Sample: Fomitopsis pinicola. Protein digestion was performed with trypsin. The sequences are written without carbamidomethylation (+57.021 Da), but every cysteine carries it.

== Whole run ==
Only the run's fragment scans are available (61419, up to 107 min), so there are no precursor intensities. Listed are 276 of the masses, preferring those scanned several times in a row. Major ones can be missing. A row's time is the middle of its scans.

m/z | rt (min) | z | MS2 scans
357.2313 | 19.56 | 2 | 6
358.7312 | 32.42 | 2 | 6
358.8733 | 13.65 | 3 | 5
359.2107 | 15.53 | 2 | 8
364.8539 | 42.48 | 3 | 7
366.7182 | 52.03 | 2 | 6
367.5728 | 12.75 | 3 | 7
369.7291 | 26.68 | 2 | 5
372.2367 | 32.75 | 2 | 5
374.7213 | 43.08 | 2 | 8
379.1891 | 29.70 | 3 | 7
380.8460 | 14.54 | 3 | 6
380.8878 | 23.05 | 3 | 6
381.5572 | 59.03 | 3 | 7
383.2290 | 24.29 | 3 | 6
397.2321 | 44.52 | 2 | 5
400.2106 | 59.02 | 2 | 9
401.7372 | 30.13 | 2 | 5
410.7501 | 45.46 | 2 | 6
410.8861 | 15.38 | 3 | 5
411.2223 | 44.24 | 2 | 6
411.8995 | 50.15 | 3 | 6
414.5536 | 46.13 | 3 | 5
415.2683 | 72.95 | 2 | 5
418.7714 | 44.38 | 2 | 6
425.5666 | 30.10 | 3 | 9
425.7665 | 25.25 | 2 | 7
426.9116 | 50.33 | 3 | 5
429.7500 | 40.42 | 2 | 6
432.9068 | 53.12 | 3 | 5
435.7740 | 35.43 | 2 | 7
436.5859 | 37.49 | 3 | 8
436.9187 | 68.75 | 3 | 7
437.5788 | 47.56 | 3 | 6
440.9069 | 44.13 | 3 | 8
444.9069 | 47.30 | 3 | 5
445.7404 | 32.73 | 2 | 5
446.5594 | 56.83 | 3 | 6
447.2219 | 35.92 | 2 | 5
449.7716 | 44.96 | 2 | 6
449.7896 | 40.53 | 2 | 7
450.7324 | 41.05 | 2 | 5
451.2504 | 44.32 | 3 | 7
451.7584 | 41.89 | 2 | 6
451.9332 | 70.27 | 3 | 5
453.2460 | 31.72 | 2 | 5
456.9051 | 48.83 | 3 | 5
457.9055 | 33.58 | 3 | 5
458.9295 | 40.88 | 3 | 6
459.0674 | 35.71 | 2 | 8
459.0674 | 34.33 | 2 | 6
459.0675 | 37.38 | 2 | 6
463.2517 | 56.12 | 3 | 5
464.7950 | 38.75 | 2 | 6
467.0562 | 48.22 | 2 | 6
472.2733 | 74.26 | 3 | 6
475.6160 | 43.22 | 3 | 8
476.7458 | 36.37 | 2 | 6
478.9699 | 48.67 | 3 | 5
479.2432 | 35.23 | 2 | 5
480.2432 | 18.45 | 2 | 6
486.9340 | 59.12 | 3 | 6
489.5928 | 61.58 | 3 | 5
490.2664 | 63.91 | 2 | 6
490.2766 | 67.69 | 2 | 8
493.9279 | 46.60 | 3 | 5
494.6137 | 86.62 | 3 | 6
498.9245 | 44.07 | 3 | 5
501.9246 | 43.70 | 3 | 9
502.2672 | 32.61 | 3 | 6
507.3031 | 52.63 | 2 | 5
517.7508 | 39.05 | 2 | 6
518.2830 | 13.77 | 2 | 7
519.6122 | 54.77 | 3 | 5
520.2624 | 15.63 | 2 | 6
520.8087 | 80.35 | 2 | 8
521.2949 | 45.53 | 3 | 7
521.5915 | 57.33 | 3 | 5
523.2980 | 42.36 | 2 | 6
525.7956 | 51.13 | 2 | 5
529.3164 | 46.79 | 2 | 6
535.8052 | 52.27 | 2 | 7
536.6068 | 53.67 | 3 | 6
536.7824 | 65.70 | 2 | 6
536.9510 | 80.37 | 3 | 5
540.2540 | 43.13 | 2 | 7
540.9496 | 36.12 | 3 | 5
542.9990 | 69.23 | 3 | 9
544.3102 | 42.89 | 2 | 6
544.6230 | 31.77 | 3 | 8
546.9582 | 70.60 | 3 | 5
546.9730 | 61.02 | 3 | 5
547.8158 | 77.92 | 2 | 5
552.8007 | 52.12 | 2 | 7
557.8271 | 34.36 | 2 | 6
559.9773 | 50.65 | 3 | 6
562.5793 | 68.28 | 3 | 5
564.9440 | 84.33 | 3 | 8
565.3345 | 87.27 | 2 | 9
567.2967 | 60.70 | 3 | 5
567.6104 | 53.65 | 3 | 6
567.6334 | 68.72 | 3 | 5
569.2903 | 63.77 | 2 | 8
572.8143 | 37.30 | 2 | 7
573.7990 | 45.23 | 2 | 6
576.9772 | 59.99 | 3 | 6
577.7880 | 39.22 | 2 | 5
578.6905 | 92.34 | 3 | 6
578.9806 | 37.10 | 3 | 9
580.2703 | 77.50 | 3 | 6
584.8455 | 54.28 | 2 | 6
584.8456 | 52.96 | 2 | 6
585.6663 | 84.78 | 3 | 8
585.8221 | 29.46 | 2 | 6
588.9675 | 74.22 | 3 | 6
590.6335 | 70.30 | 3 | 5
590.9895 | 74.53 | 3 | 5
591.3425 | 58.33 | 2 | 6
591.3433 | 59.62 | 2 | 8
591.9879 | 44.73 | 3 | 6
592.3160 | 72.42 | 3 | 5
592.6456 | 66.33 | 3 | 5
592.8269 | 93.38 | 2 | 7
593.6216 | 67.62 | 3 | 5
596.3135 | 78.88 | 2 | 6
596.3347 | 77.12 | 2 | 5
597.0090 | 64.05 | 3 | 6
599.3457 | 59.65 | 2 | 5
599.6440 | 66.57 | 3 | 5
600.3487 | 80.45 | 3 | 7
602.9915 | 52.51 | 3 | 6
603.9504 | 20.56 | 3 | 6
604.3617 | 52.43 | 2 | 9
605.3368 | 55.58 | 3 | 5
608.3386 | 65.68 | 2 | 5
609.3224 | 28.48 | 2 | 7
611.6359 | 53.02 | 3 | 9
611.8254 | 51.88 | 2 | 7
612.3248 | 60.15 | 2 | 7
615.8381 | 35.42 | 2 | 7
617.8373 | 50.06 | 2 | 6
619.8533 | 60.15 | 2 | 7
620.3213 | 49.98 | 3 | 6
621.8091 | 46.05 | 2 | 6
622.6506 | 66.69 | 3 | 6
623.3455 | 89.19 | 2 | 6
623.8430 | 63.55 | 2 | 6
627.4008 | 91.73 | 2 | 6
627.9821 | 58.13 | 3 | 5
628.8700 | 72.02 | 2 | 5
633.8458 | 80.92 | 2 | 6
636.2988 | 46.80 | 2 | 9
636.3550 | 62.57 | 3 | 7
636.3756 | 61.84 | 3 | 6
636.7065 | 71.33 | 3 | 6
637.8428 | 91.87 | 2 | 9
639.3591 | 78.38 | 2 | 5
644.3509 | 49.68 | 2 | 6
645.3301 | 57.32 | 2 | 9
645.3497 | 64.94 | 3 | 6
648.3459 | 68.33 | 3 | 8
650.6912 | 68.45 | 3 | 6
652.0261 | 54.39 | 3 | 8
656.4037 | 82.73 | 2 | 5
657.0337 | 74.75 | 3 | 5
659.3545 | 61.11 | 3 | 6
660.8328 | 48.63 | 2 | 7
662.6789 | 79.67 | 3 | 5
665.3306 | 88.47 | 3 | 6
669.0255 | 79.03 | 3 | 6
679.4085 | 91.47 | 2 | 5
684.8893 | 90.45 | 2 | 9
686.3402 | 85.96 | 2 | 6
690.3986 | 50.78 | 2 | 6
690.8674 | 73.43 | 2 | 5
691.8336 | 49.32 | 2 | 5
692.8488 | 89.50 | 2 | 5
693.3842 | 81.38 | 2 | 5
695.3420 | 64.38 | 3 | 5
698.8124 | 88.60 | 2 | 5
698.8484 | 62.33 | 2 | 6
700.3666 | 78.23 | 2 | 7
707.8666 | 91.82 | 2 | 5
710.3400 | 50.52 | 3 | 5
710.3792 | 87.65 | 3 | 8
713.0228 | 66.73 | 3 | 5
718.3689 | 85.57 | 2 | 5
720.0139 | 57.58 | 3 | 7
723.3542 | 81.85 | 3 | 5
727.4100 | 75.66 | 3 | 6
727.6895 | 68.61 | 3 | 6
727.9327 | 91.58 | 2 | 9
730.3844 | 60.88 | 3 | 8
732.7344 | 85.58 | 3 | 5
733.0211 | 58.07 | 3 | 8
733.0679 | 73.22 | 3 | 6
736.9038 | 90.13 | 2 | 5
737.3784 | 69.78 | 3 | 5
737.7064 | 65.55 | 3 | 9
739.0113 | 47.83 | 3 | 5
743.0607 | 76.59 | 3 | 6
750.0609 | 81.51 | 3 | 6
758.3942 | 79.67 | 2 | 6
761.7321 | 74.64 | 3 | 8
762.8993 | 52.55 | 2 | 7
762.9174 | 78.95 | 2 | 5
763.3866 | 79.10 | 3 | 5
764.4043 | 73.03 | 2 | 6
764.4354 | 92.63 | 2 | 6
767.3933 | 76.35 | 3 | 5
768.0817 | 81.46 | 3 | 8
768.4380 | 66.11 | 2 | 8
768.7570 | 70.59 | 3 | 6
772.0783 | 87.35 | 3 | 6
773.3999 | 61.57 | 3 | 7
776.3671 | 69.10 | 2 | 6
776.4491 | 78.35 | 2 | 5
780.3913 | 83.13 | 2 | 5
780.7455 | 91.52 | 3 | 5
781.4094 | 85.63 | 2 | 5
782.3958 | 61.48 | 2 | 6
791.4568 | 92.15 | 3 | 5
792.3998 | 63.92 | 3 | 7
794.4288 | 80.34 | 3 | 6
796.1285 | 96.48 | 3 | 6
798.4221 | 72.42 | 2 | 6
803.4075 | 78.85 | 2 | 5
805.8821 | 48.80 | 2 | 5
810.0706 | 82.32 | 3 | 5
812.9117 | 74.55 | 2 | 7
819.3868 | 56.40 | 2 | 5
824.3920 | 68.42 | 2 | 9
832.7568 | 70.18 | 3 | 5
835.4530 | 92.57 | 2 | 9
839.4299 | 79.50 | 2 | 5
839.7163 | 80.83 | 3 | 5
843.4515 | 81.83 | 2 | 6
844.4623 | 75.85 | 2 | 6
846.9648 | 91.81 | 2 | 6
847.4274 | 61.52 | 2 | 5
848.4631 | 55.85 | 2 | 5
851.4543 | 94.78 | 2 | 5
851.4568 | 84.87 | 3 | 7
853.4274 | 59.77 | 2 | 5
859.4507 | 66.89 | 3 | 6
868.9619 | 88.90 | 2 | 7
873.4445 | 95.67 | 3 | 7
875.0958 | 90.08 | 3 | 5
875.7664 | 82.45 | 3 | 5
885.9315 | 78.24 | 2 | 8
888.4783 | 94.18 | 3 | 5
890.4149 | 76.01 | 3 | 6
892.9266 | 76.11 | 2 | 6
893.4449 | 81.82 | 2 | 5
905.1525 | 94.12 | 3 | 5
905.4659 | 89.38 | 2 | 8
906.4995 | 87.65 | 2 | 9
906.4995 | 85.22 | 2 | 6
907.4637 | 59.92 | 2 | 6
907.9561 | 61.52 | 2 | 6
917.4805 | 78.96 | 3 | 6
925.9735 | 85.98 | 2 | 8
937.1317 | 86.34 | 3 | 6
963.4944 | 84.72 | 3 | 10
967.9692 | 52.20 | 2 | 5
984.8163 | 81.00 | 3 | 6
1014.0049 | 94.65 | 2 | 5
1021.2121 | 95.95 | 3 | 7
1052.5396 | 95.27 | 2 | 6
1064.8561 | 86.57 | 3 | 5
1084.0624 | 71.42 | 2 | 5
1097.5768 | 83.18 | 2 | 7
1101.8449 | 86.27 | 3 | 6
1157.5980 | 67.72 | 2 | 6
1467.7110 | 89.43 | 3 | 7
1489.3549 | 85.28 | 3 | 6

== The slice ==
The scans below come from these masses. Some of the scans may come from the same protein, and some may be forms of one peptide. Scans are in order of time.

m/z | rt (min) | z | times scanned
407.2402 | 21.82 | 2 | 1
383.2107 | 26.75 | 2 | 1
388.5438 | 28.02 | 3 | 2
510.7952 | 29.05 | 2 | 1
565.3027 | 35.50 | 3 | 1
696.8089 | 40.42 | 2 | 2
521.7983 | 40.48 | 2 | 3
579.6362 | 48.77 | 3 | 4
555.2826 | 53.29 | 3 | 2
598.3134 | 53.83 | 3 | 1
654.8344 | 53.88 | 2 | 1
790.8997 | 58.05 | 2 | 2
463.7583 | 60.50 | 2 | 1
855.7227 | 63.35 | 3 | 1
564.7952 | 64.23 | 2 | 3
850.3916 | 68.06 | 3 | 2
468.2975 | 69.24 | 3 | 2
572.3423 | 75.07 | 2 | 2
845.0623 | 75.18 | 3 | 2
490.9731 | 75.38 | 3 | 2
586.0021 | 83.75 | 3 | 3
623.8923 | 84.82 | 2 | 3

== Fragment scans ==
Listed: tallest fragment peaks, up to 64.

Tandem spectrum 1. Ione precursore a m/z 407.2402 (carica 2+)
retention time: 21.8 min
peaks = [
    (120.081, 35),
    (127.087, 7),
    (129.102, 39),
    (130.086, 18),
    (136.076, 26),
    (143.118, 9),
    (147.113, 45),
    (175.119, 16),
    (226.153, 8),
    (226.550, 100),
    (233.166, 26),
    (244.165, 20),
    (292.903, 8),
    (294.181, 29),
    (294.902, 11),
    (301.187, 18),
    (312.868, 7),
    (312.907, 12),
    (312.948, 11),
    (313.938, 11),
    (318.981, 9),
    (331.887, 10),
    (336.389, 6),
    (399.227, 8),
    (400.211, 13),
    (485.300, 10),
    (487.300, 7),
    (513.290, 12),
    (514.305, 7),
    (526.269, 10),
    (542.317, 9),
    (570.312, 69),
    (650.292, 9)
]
Rank 1: RWGLGPK (highly likely)
From: H/ACA ribonucleoprotein complex subunit CBF5 (FOMPIDRAFT_1046070, S8EGJ8, Fomitopsis schrenkii)
Peaks accounted for:
* 147.113 = y1
* 244.165 = y2
* 301.187 = y3
* 400.211 = b3
* 513.290 = b4
* 570.312 = b5
* 129.102 = y1-H2O
* 130.086 = y1-NH3
* 226.153 = y2-H2O
* 485.300 = a4
* 542.317 = a5

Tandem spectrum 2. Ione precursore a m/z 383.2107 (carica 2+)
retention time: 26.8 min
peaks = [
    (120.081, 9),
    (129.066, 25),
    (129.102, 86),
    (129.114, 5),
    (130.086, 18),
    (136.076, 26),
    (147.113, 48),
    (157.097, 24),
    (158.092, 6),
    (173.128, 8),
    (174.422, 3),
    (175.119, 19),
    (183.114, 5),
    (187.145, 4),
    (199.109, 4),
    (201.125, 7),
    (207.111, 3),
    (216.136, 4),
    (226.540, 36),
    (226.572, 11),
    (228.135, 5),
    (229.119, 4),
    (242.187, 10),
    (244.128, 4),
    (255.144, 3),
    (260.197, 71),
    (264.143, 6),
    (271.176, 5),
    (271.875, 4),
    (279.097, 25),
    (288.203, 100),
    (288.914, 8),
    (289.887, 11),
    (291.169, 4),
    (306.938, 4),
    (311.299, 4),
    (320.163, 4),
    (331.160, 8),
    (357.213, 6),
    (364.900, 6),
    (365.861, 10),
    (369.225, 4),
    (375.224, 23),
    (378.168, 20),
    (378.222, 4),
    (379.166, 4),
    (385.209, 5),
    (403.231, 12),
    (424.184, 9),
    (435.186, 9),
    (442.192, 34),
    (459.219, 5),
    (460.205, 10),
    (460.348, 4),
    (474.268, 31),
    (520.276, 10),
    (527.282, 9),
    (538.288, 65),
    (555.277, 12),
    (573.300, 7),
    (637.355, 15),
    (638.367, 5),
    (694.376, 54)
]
Rank 1: AGVYDLK (almost certain)
From: Delta-aminolevulinic acid dehydratase (FOMPIDRAFT_1153232, S8F668, Fomitopsis schrenkii)
Peaks accounted for:
* 147.113 = y1
* 260.197 = y2
* 375.224 = y3
* 538.288 = y4
* 637.355 = y5
* 694.376 = y6
* 129.066 = b2
* 228.135 = b3
* 129.102 = y1-H2O
* 130.086 = y1-NH3
* 242.187 = y2-H2O
* 357.213 = y3-H2O
* 520.276 = y4-H2O
* 320.163 = internal GVY
* 378.168 = internal VYD
* 435.186 = internal GVYD
* 136.076 = imm Y

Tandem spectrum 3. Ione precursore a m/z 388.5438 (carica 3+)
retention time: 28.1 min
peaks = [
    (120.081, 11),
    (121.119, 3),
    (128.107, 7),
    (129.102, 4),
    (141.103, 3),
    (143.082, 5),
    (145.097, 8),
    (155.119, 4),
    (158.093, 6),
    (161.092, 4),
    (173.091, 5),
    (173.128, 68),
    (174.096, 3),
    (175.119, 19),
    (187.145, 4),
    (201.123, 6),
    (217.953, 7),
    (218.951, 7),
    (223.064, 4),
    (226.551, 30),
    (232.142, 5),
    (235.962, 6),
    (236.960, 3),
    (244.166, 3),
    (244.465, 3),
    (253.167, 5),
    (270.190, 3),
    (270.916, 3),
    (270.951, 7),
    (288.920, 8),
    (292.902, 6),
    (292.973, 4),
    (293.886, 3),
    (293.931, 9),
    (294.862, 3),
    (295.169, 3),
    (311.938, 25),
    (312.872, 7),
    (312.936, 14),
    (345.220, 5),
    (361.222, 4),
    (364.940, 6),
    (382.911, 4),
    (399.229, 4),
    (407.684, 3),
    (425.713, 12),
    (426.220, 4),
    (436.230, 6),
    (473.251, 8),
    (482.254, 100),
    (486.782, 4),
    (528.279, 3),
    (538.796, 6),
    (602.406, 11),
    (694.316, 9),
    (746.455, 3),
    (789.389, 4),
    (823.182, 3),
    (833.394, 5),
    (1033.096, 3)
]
Rank 1: SIIREEGFGR (almost certain)
From: Mitochondrial carrier (FOMPIDRAFT_1030957, S8E284, Fomitopsis schrenkii)
Peaks accounted for:
* 175.119 = y1
* 232.142 = y2
* 436.230 = y4
* 694.316 = y6
* 425.713 = y7^2
* 482.254 = y8^2
* 538.796 = y9^2
* 201.123 = b2
* 158.093 = y1-NH3
* 833.394 = y7-NH3
* 473.251 = y8-H2O^2
* 173.128 = a2
* 270.190 = internal IR
* 528.279 = internal IREE
* 120.081 = imm F

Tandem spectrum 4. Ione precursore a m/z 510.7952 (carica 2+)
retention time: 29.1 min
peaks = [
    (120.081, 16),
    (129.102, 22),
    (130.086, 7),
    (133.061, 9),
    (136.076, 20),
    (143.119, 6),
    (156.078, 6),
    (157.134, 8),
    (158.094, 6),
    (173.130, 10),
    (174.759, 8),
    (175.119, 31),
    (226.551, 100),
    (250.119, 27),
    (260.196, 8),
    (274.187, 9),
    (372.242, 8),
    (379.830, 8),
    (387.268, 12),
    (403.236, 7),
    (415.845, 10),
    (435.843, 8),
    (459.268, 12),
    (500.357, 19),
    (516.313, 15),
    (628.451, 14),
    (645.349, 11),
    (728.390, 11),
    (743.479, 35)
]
Rank 1: NYDKLLVR (almost certain)
From: H/ACA ribonucleoprotein complex subunit CBF5 (FOMPIDRAFT_1046070, S8EGJ8, Fomitopsis schrenkii)
Peaks accounted for:
* 175.119 = y1
* 274.187 = y2
* 387.268 = y3
* 500.357 = y4
* 628.451 = y5
* 743.479 = y6
* 372.242 = y6^2
* 158.094 = y1-NH3
* 250.119 = a2
* 136.076 = imm Y

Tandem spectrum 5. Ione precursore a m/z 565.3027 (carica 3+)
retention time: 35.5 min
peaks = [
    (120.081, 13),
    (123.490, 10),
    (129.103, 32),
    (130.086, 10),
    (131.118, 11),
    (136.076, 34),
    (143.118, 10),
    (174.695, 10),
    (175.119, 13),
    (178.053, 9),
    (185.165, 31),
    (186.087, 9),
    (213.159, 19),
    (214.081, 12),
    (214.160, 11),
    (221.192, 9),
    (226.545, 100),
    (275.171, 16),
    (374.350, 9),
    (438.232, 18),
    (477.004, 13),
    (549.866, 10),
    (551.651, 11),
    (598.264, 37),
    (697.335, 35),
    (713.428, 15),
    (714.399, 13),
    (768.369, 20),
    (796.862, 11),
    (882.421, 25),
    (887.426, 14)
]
Rank 1: IVVKDSAVNAVCYGAK (almost certain)
From: H/ACA ribonucleoprotein complex subunit CBF5 (FOMPIDRAFT_1046070, S8EGJ8, Fomitopsis schrenkii)
Peaks accounted for:
* 275.171 = y3
* 438.232 = y4
* 598.264 = y5
* 697.335 = y6
* 768.369 = y7
* 882.421 = y8
* 213.159 = b2
* 713.428 = b7
* 129.103 = y1-H2O
* 130.086 = y1-NH3
* 185.165 = a2
* 186.087 = internal NA
* 136.076 = imm Y

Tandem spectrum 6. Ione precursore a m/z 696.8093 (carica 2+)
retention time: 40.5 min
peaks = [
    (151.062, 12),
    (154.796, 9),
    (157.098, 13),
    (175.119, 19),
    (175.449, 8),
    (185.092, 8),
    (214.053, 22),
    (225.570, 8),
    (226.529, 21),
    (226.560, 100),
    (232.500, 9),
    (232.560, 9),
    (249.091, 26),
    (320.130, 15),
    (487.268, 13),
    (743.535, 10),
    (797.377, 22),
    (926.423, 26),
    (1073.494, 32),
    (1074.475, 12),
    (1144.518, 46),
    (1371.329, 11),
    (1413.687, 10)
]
Rank 1: TM(ox)AFETSESFAR (highly likely)
From: Delta-aminolevulinic acid dehydratase (FOMPIDRAFT_1153232, S8F668, Fomitopsis schrenkii)
Peaks accounted for:
* 175.119 = y1
* 797.377 = y7
* 926.423 = y8
* 1073.494 = y9
* 1144.518 = y10
* 249.091 = b2
* 320.130 = b3
* 185.092 = b2-CH4SO

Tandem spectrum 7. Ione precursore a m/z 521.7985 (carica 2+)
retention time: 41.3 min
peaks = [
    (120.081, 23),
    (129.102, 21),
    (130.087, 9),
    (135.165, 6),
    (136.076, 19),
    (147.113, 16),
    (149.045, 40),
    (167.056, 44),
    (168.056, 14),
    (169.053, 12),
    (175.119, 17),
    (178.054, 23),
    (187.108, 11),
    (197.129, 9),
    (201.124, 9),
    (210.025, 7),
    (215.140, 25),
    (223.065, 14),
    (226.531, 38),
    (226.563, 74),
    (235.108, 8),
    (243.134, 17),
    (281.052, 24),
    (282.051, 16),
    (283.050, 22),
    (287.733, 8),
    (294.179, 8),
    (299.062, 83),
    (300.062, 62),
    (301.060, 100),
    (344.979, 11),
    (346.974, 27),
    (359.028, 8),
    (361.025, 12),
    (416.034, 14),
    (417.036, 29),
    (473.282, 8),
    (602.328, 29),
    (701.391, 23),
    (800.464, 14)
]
Rank 1: ELVVEQGLR (highly likely)
From: Uncharacterized protein (DAEQUDRAFT_760754, A0A165UCW3, Daedalea quercina)
Peaks accounted for:
* 175.119 = y1
* 473.282 = y4
* 602.328 = y5
* 701.391 = y6
* 800.464 = y7
* 243.134 = b2
* 215.140 = a2

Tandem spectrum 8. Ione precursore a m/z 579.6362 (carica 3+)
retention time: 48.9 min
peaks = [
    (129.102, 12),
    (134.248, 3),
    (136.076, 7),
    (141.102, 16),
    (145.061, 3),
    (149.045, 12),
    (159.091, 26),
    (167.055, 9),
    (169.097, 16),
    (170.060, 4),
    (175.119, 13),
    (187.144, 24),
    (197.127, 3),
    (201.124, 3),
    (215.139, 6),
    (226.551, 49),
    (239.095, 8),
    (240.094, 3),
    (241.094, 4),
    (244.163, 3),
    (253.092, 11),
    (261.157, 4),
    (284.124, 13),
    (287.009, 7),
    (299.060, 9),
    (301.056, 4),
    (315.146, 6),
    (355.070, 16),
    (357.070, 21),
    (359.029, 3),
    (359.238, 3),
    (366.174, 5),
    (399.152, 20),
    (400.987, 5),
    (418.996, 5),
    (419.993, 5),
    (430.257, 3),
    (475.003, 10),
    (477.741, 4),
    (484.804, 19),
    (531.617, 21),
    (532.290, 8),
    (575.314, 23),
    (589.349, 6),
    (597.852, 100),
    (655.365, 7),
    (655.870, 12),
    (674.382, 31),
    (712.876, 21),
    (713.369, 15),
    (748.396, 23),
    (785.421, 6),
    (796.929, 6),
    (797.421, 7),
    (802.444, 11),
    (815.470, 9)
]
Rank 1: GSPADDPEGPVISAIRR (highly likely)
From: Delta-aminolevulinic acid dehydratase (FOMPIDRAFT_1153232, S8F668, Fomitopsis schrenkii)
Peaks accounted for:
* 175.119 = y1
* 484.804 = y9^2
* 597.852 = y11^2
* 655.365 = y12^2
* 712.876 = y13^2
* 748.396 = y14^2
* 796.929 = y15^2
* 531.617 = y15^3
* 145.061 = b2
* 284.124 = internal PAD
* 399.152 = internal PADD

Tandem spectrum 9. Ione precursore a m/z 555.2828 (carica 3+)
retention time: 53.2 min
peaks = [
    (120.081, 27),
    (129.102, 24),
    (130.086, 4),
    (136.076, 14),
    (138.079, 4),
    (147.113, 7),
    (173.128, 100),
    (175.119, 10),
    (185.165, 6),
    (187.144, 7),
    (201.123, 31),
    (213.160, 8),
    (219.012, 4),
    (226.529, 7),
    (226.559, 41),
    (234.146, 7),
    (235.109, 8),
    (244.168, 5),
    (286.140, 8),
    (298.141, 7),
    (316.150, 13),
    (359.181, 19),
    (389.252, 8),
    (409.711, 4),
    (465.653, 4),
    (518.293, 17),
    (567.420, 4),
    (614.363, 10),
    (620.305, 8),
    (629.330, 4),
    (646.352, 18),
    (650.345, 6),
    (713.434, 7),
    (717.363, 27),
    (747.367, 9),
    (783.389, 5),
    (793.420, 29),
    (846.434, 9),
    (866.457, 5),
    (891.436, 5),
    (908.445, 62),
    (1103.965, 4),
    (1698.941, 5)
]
Rank 1: FGEKIDGVTPAEWSK (highly likely)
From: H/ACA ribonucleoprotein complex subunit CBF5 (FOMPIDRAFT_1046070, S8EGJ8, Fomitopsis schrenkii)
Peaks accounted for:
* 147.113 = y1
* 234.146 = y2
* 620.305 = y5
* 717.363 = y6
* 359.181 = y6^2
* 409.711 = y7^2
* 747.367 = b7
* 846.434 = b8
* 129.102 = y1-H2O
* 130.086 = y1-NH3
* 286.140 = internal IDG
* 298.141 = internal PAE
* 120.081 = imm F
Another precursor seems to contribute: SLDFQETLR [z=2] - y1 175.119, b2 201.123, b3 316.150, y3 389.252, y4 518.293, y5 646.352, y6 793.420, y7 908.445

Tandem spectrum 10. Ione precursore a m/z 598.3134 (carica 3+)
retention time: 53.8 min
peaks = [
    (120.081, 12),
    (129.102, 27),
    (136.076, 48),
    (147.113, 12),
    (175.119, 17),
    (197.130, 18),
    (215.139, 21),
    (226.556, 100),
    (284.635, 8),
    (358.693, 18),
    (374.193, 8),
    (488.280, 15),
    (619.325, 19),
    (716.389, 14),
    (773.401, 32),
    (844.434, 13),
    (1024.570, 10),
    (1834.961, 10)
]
Rank 1: LQDKLSTYAGPMDVVR (highly likely)
From: Mitochondrial carrier (FOMPIDRAFT_1030957, S8E284, Fomitopsis schrenkii)
Peaks accounted for:
* 175.119 = y1
* 488.280 = y4
* 619.325 = y5
* 716.389 = y6
* 358.693 = y6^2
* 773.401 = y7
* 844.434 = y8
* 136.076 = imm Y

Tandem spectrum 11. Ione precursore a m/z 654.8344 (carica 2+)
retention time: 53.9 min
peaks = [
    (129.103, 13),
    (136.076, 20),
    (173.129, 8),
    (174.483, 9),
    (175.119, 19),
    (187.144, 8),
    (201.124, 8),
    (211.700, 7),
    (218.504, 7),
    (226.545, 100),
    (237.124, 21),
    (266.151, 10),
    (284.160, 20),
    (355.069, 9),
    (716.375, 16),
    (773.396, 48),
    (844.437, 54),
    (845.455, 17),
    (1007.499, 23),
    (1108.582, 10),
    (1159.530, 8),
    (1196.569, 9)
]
Relative to scan 10, the neutral mass is about 484.26 Da lighter. Recurring here: that scan's y1, y6, y7 and y8.
Rank 1: LSTYAGPMDVVR (almost certain)
From: Mitochondrial carrier (FOMPIDRAFT_1030957, S8E284, Fomitopsis schrenkii)
Peaks accounted for:
* 175.119 = y1
* 716.375 = y6
* 773.396 = y7
* 844.437 = y8
* 1007.499 = y9
* 201.124 = b2
* 284.160 = b3-H2O
* 173.129 = a2
* 136.076 = imm Y

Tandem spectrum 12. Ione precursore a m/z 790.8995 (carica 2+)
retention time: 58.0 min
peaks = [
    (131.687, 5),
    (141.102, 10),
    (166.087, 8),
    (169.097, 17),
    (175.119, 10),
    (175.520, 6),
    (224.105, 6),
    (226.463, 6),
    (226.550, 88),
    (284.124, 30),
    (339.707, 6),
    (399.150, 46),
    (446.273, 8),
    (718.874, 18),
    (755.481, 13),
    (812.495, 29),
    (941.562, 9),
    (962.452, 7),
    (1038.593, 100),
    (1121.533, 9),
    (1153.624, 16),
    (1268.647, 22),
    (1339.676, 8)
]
Rank 1: GSPADDPEGPVISAIR (almost certain)
From: Delta-aminolevulinic acid dehydratase (FOMPIDRAFT_1153232, S8F668, Fomitopsis schrenkii)
Peaks accounted for:
* 175.119 = y1
* 446.273 = y4
* 755.481 = y7
* 812.495 = y8
* 1038.593 = y10
* 1153.624 = y11
* 1268.647 = y12
* 1339.676 = y13
* 718.874 = y14^2
* 224.105 = b3-H2O
* 141.102 = internal PA-CO
* 169.097 = internal PA
* 284.124 = internal PAD
* 399.150 = internal PADD

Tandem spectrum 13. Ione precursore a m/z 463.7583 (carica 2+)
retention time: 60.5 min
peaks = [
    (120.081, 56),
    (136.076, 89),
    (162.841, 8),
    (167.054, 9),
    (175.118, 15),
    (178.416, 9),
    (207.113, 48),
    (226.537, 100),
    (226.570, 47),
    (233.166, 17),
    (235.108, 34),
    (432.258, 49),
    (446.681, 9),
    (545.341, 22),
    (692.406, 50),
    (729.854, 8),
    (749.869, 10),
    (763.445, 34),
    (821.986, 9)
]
Rank 1: YAFLGSLR (almost certain)
From: NADH dehydrogenase subunit 1 (DAEQUDRAFT_681119, A0A165KDZ2, Daedalea quercina)
Peaks accounted for:
* 175.118 = y1
* 432.258 = y4
* 545.341 = y5
* 692.406 = y6
* 763.445 = y7
* 235.108 = b2
* 207.113 = a2
* 120.081 = imm F
* 136.076 = imm Y

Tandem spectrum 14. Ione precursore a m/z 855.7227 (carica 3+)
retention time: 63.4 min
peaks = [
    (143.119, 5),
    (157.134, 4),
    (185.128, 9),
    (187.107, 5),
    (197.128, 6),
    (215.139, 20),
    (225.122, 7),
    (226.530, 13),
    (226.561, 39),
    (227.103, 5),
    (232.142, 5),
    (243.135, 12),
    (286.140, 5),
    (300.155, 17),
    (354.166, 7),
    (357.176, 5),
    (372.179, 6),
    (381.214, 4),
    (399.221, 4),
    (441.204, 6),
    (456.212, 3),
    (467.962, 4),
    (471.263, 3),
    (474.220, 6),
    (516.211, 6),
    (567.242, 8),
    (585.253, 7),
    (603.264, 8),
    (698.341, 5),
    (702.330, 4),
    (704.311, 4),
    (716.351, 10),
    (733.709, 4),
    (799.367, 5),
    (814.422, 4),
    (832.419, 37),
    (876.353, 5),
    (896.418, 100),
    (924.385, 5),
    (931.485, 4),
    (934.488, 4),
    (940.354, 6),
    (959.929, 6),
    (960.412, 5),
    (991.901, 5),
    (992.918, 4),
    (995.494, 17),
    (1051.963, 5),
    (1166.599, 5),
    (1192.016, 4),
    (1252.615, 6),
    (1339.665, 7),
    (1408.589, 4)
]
Rank 1: IADVALAYAAAGAHCVAPSDM(ox)M(ox)DGR (highly likely)
From: Delta-aminolevulinic acid dehydratase (FOMPIDRAFT_1153232, S8F668, Fomitopsis schrenkii)
Peaks accounted for:
* 232.142 = y2
* 940.354 = y8
* 991.901 = y19^2
* 185.128 = b2
* 300.155 = b3
* 399.221 = b4
* 876.353 = y8-CH4SO
* 381.214 = b4-H2O
* 157.134 = a2
Another precursor seems to contribute: EIESSGLVPGDM(ox)VSFK [z=2] - b2 243.135, b3 372.179, b6 603.264, b7 716.351, y7 799.367, y8 896.418

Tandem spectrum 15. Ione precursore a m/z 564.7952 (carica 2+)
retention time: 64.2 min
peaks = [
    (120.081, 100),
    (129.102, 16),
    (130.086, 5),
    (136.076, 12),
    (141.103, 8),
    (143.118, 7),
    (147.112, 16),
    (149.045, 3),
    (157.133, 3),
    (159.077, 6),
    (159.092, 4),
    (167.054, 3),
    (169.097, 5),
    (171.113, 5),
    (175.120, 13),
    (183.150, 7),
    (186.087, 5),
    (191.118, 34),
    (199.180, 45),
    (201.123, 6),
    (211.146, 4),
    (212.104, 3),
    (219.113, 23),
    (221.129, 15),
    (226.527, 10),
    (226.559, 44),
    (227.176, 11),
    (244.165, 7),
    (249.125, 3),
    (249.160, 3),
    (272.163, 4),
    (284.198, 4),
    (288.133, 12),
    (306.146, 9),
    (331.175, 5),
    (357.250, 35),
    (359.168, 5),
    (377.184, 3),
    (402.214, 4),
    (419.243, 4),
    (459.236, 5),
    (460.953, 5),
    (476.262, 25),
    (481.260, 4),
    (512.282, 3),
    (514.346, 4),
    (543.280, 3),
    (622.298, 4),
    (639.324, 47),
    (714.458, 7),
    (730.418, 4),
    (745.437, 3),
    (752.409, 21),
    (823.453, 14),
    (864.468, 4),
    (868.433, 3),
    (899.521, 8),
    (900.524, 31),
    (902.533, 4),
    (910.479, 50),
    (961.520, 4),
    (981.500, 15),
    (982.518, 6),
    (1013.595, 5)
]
Rank 1: FASALYGPFR (almost certain)
From: Delta-aminolevulinic acid dehydratase (FOMPIDRAFT_1153232, S8F668, Fomitopsis schrenkii)
Peaks accounted for:
* 175.120 = y1
* 419.243 = y3
* 476.262 = y4
* 639.324 = y5
* 752.409 = y6
* 823.453 = y7
* 910.479 = y8
* 219.113 = b2
* 306.146 = b3
* 377.184 = b4
* 402.214 = y3-NH3
* 459.236 = y4-NH3
* 622.298 = y5-NH3
* 288.133 = b3-H2O
* 359.168 = b4-H2O
* 191.118 = a2
* 159.077 = internal AS
* 272.163 = internal SAL
* 120.081 = imm F
* 136.076 = imm Y

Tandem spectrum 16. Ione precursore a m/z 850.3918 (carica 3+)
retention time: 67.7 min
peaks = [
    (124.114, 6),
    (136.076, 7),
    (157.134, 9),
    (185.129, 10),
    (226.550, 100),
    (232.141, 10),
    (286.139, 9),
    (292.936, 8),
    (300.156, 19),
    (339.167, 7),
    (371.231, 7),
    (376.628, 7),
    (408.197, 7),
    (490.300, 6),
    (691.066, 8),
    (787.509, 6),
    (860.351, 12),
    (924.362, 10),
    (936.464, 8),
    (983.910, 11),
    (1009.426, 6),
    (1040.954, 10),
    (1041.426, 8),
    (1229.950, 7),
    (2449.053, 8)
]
Rank 1: IADVALAYAAAGAHCVAPSDM(ox)MDGR (less likely); else IADVALAYAAAGAHCVAPSDMM(ox)DGR (less likely)
Positional isomers that this scan does not fully resolve.
From: Delta-aminolevulinic acid dehydratase (FOMPIDRAFT_1153232, S8F668, Fomitopsis schrenkii), if the peptide is right
Fragments explained for the first candidate:
* 232.141 = y2
* 924.362 = y8
* 983.910 = y19^2
* 185.129 = b2
* 300.156 = b3
* 157.134 = a2
* 286.139 = internal ADV
* 136.076 = imm Y

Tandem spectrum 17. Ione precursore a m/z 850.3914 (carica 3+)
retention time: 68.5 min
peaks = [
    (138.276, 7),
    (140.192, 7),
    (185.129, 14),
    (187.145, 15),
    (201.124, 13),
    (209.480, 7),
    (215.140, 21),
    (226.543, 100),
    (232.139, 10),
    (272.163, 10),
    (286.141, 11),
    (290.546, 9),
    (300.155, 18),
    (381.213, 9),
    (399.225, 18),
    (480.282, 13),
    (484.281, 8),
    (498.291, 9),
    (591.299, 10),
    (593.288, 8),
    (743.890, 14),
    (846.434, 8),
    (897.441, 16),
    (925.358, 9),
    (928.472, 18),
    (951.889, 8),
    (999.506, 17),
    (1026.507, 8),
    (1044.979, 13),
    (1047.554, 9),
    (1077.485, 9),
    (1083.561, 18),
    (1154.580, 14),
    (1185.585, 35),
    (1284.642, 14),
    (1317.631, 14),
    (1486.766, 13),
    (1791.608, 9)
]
Rank 1: IADVALAYAAAGAHCVAPSDM(ox)MDGR (less likely); else IADVALAYAAAGAHCVAPSDMM(ox)DGR (less likely)
Positional isomers that this scan does not fully resolve.
From: Delta-aminolevulinic acid dehydratase (FOMPIDRAFT_1153232, S8F668, Fomitopsis schrenkii), if the peptide is right
Fragments explained for the first candidate:
* 232.139 = y2
* 185.129 = b2
* 300.155 = b3
* 399.225 = b4
* 381.213 = b4-H2O
* 272.163 = a3

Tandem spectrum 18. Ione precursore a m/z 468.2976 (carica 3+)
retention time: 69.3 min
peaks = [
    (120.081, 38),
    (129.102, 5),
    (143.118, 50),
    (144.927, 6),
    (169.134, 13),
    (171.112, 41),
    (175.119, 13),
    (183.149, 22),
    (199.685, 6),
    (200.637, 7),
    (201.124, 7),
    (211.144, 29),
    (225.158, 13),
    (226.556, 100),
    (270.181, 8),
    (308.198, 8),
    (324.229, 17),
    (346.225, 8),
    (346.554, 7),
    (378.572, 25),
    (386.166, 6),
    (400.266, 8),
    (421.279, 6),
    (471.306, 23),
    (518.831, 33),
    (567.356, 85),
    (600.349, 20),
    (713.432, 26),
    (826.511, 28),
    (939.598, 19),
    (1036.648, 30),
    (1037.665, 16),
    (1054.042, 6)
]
Rank 1: GLVPPLLLEAPKR (almost certain)
From: Mitochondrial carrier (FOMPIDRAFT_1030957, S8E284, Fomitopsis schrenkii)
Peaks accounted for:
* 175.119 = y1
* 400.266 = y3
* 200.637 = y3^2
* 471.306 = y4
* 600.349 = y5
* 713.432 = y6
* 826.511 = y7
* 939.598 = y8
* 1036.648 = y9
* 518.831 = y9^2
* 567.356 = y10^2
* 378.572 = y10^3
* 171.112 = b2
* 270.181 = b3
* 143.118 = a2
* 183.149 = internal PL-CO
* 211.144 = internal PL
* 308.198 = internal PPL
* 324.229 = internal PLL
* 421.279 = internal PPLL

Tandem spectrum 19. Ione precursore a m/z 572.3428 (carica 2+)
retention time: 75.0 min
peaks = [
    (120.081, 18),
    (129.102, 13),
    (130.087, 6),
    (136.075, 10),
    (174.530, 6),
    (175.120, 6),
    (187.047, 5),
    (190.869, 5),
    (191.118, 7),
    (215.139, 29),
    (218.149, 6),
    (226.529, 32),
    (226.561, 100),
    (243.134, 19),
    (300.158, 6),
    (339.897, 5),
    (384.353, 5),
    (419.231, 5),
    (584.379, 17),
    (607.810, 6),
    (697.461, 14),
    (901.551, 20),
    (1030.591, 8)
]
Rank 1: LEGFLGPLVAK (almost certain)
From: Delta-aminolevulinic acid dehydratase (FOMPIDRAFT_1153232, S8F668, Fomitopsis schrenkii)
Peaks accounted for:
* 218.149 = y2
* 584.379 = y6
* 697.461 = y7
* 901.551 = y9
* 1030.591 = y10
* 243.134 = b2
* 300.158 = b3
* 129.102 = y1-H2O
* 130.087 = y1-NH3
* 215.139 = a2
* 120.081 = imm F

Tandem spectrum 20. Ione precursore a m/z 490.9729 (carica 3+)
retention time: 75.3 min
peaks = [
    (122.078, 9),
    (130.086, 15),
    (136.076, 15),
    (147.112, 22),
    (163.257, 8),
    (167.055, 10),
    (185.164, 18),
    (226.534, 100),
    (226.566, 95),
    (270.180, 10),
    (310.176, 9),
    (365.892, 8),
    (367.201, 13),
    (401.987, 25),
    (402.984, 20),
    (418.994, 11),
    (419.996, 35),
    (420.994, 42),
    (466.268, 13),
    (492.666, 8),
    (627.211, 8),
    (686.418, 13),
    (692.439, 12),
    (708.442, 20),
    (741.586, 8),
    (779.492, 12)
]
Rank 1: VIRPLEALLVGYK (almost certain)
From: H/ACA ribonucleoprotein complex subunit CBF5 (FOMPIDRAFT_1046070, S8EGJ8, Fomitopsis schrenkii)
Peaks accounted for:
* 147.112 = y1
* 310.176 = y2
* 367.201 = y3
* 466.268 = y4
* 692.439 = y6
* 686.418 = y12^2
* 708.442 = b6
* 779.492 = b7
* 130.086 = y1-NH3
* 185.164 = a2
* 270.180 = internal LVG
* 136.076 = imm Y

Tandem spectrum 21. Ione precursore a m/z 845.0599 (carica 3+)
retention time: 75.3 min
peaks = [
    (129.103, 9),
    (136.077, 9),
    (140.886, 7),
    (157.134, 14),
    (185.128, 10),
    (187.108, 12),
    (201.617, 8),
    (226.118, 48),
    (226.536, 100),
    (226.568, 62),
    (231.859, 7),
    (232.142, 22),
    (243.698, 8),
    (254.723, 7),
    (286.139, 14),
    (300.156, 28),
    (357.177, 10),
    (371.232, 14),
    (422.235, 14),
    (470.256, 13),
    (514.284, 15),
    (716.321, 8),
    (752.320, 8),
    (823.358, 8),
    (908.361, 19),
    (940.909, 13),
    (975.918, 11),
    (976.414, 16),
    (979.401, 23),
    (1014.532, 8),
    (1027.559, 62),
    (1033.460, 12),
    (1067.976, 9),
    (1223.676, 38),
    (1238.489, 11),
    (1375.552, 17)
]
Relative to scan 14, the neutral mass is about 31.99 Da lighter. Recurring here: that scan's b2, b3 and y2. Shifted by that mass, divided by the ion's charge: that scan's y8 to 908.361, y19^2 to 975.918.
Rank 1: IADVALAYAAAGAHCVAPSDMMDGR (almost certain)
From: Delta-aminolevulinic acid dehydratase (FOMPIDRAFT_1153232, S8F668, Fomitopsis schrenkii)
Peaks accounted for:
* 232.142 = y2
* 908.361 = y8
* 979.401 = y9
* 1238.489 = y11
* 1375.552 = y12
* 752.320 = y14^2
* 823.358 = y16^2
* 975.918 = y19^2
* 1067.976 = y21^2
* 185.128 = b2
* 300.156 = b3
* 470.256 = b5
* 157.134 = a2
* 286.139 = internal ADV
* 357.177 = internal ADVA
* 136.077 = imm Y
* 976.414 = y19^2 isotope

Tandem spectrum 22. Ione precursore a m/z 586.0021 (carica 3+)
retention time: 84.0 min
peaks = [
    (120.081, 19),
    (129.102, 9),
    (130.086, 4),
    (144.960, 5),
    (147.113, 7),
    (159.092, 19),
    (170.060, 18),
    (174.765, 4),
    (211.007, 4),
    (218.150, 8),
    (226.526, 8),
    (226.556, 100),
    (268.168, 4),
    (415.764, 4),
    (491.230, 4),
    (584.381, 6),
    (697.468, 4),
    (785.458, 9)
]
Against scan 19, the neutral mass is about 612.31 Da heavier. Recurring here: scan 19's y2, y6 and y7.
Rank 1: WGVNRLEGFLGPLVAK (highly likely)
From: Delta-aminolevulinic acid dehydratase (FOMPIDRAFT_1153232, S8F668, Fomitopsis schrenkii)
Peaks accounted for:
* 147.113 = y1
* 218.150 = y2
* 584.381 = y6
* 697.468 = y7
* 785.458 = y15^2
* 129.102 = y1-H2O
* 130.086 = y1-NH3
* 268.168 = internal LGP
* 120.081 = imm F
* 159.092 = imm W

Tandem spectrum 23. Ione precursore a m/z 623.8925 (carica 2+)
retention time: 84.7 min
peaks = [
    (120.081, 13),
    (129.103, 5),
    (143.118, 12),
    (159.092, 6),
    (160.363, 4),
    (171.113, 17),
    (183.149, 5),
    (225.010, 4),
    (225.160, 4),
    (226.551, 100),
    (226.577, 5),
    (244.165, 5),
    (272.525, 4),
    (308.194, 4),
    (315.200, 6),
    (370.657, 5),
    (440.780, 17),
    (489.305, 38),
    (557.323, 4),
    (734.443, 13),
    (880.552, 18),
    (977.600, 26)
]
Relative to scan 18, the neutral mass is about 156.10 Da lighter. The peaks in common include that scan's b2. Shifted by that mass, divided by the ion's charge: that scan's y3 to 244.165 (y2 here), y4 to 315.200 (y3 here), y6 to 557.323 (y5 here), y9 to 880.552 (y8 here), y9^2 to 440.780 (y8^2 here).
Rank 1: GLVPPLLLEAPK (almost certain)
From: Mitochondrial carrier (FOMPIDRAFT_1030957, S8E284, Fomitopsis schrenkii)
Peaks accounted for:
* 244.165 = y2
* 315.200 = y3
* 557.323 = y5
* 880.552 = y8
* 440.780 = y8^2
* 977.600 = y9
* 489.305 = y9^2
* 171.113 = b2
* 129.103 = y1-H2O
* 143.118 = a2
* 308.194 = internal PPL

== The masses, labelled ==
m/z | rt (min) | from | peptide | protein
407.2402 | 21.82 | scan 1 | RWGLGPK | H/ACA ribonucleoprotein complex subunit CBF5 (S8EGJ8)
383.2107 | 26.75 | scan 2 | AGVYDLK | Delta-aminolevulinic acid dehydratase (S8F668)
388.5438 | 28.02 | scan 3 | SIIREEGFGR | Mitochondrial carrier (S8E284)
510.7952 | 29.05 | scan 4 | NYDKLLVR | H/ACA ribonucleoprotein complex subunit CBF5 (S8EGJ8)
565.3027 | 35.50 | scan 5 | IVVKDSAVNAVCYGAK | H/ACA ribonucleoprotein complex subunit CBF5 (S8EGJ8)
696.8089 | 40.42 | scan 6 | TM(ox)AFETSESFAR | Delta-aminolevulinic acid dehydratase (S8F668)
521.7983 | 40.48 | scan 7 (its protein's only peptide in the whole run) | ELVVEQGLR | Uncharacterized protein (A0A165UCW3) (rests on one peptide)
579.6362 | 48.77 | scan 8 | GSPADDPEGPVISAIRR | Delta-aminolevulinic acid dehydratase (S8F668)
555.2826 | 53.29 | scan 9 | FGEKIDGVTPAEWSK | H/ACA ribonucleoprotein complex subunit CBF5 (S8EGJ8)
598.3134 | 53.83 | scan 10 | LQDKLSTYAGPMDVVR | Mitochondrial carrier (S8E284)
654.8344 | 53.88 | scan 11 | LSTYAGPMDVVR | Mitochondrial carrier (S8E284)
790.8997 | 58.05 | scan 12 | GSPADDPEGPVISAIR | Delta-aminolevulinic acid dehydratase (S8F668)
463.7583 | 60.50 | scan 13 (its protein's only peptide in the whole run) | YAFLGSLR | NADH dehydrogenase subunit 1 (A0A165KDZ2) (rests on one peptide)
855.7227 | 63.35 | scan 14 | IADVALAYAAAGAHCVAPSDM(ox)M(ox)DGR | Delta-aminolevulinic acid dehydratase (S8F668)
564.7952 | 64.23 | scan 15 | FASALYGPFR | Delta-aminolevulinic acid dehydratase (S8F668)
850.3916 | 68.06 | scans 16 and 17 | IADVALAYAAAGAHCVAPSDM(ox)MDGR (only a guess) | Delta-aminolevulinic acid dehydratase (S8F668), if the peptide is right
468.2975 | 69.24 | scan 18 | GLVPPLLLEAPKR | Mitochondrial carrier (S8E284)
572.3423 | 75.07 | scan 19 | LEGFLGPLVAK | Delta-aminolevulinic acid dehydratase (S8F668)
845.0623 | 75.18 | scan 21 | IADVALAYAAAGAHCVAPSDMMDGR | Delta-aminolevulinic acid dehydratase (S8F668)
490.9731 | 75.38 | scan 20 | VIRPLEALLVGYK | H/ACA ribonucleoprotein complex subunit CBF5 (S8EGJ8)
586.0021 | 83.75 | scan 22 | WGVNRLEGFLGPLVAK | Delta-aminolevulinic acid dehydratase (S8F668)
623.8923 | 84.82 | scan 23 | GLVPPLLLEAPK | Mitochondrial carrier (S8E284)

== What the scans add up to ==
- Scans 1, 4, 5, 9 and 20: 5 peptides of H/ACA ribonucleoprotein complex subunit CBF5 (FOMPIDRAFT_1046070, S8EGJ8, Fomitopsis schrenkii). These scans cover residues 43-50, 270-282, 284-299, 364-370 and 386-400 of its 518 residues.
- Scans 2, 6, 8, 12, 14, 15, 19, 21 and 22: 8 peptides of Delta-aminolevulinic acid dehydratase (FOMPIDRAFT_1153232, S8F668, Fomitopsis schrenkii). These scans cover residues 27-42, 62-78, 123-147, 173-182 and 264-282 of its 302 residues. Scans 16 and 17 may belong here too.
- Scans 3, 10, 11, 18 and 23: 5 peptides of Mitochondrial carrier (FOMPIDRAFT_1030957, S8E284, Fomitopsis schrenkii). These scans cover residues 56-65, 69-81 and 134-149 of its 304 residues.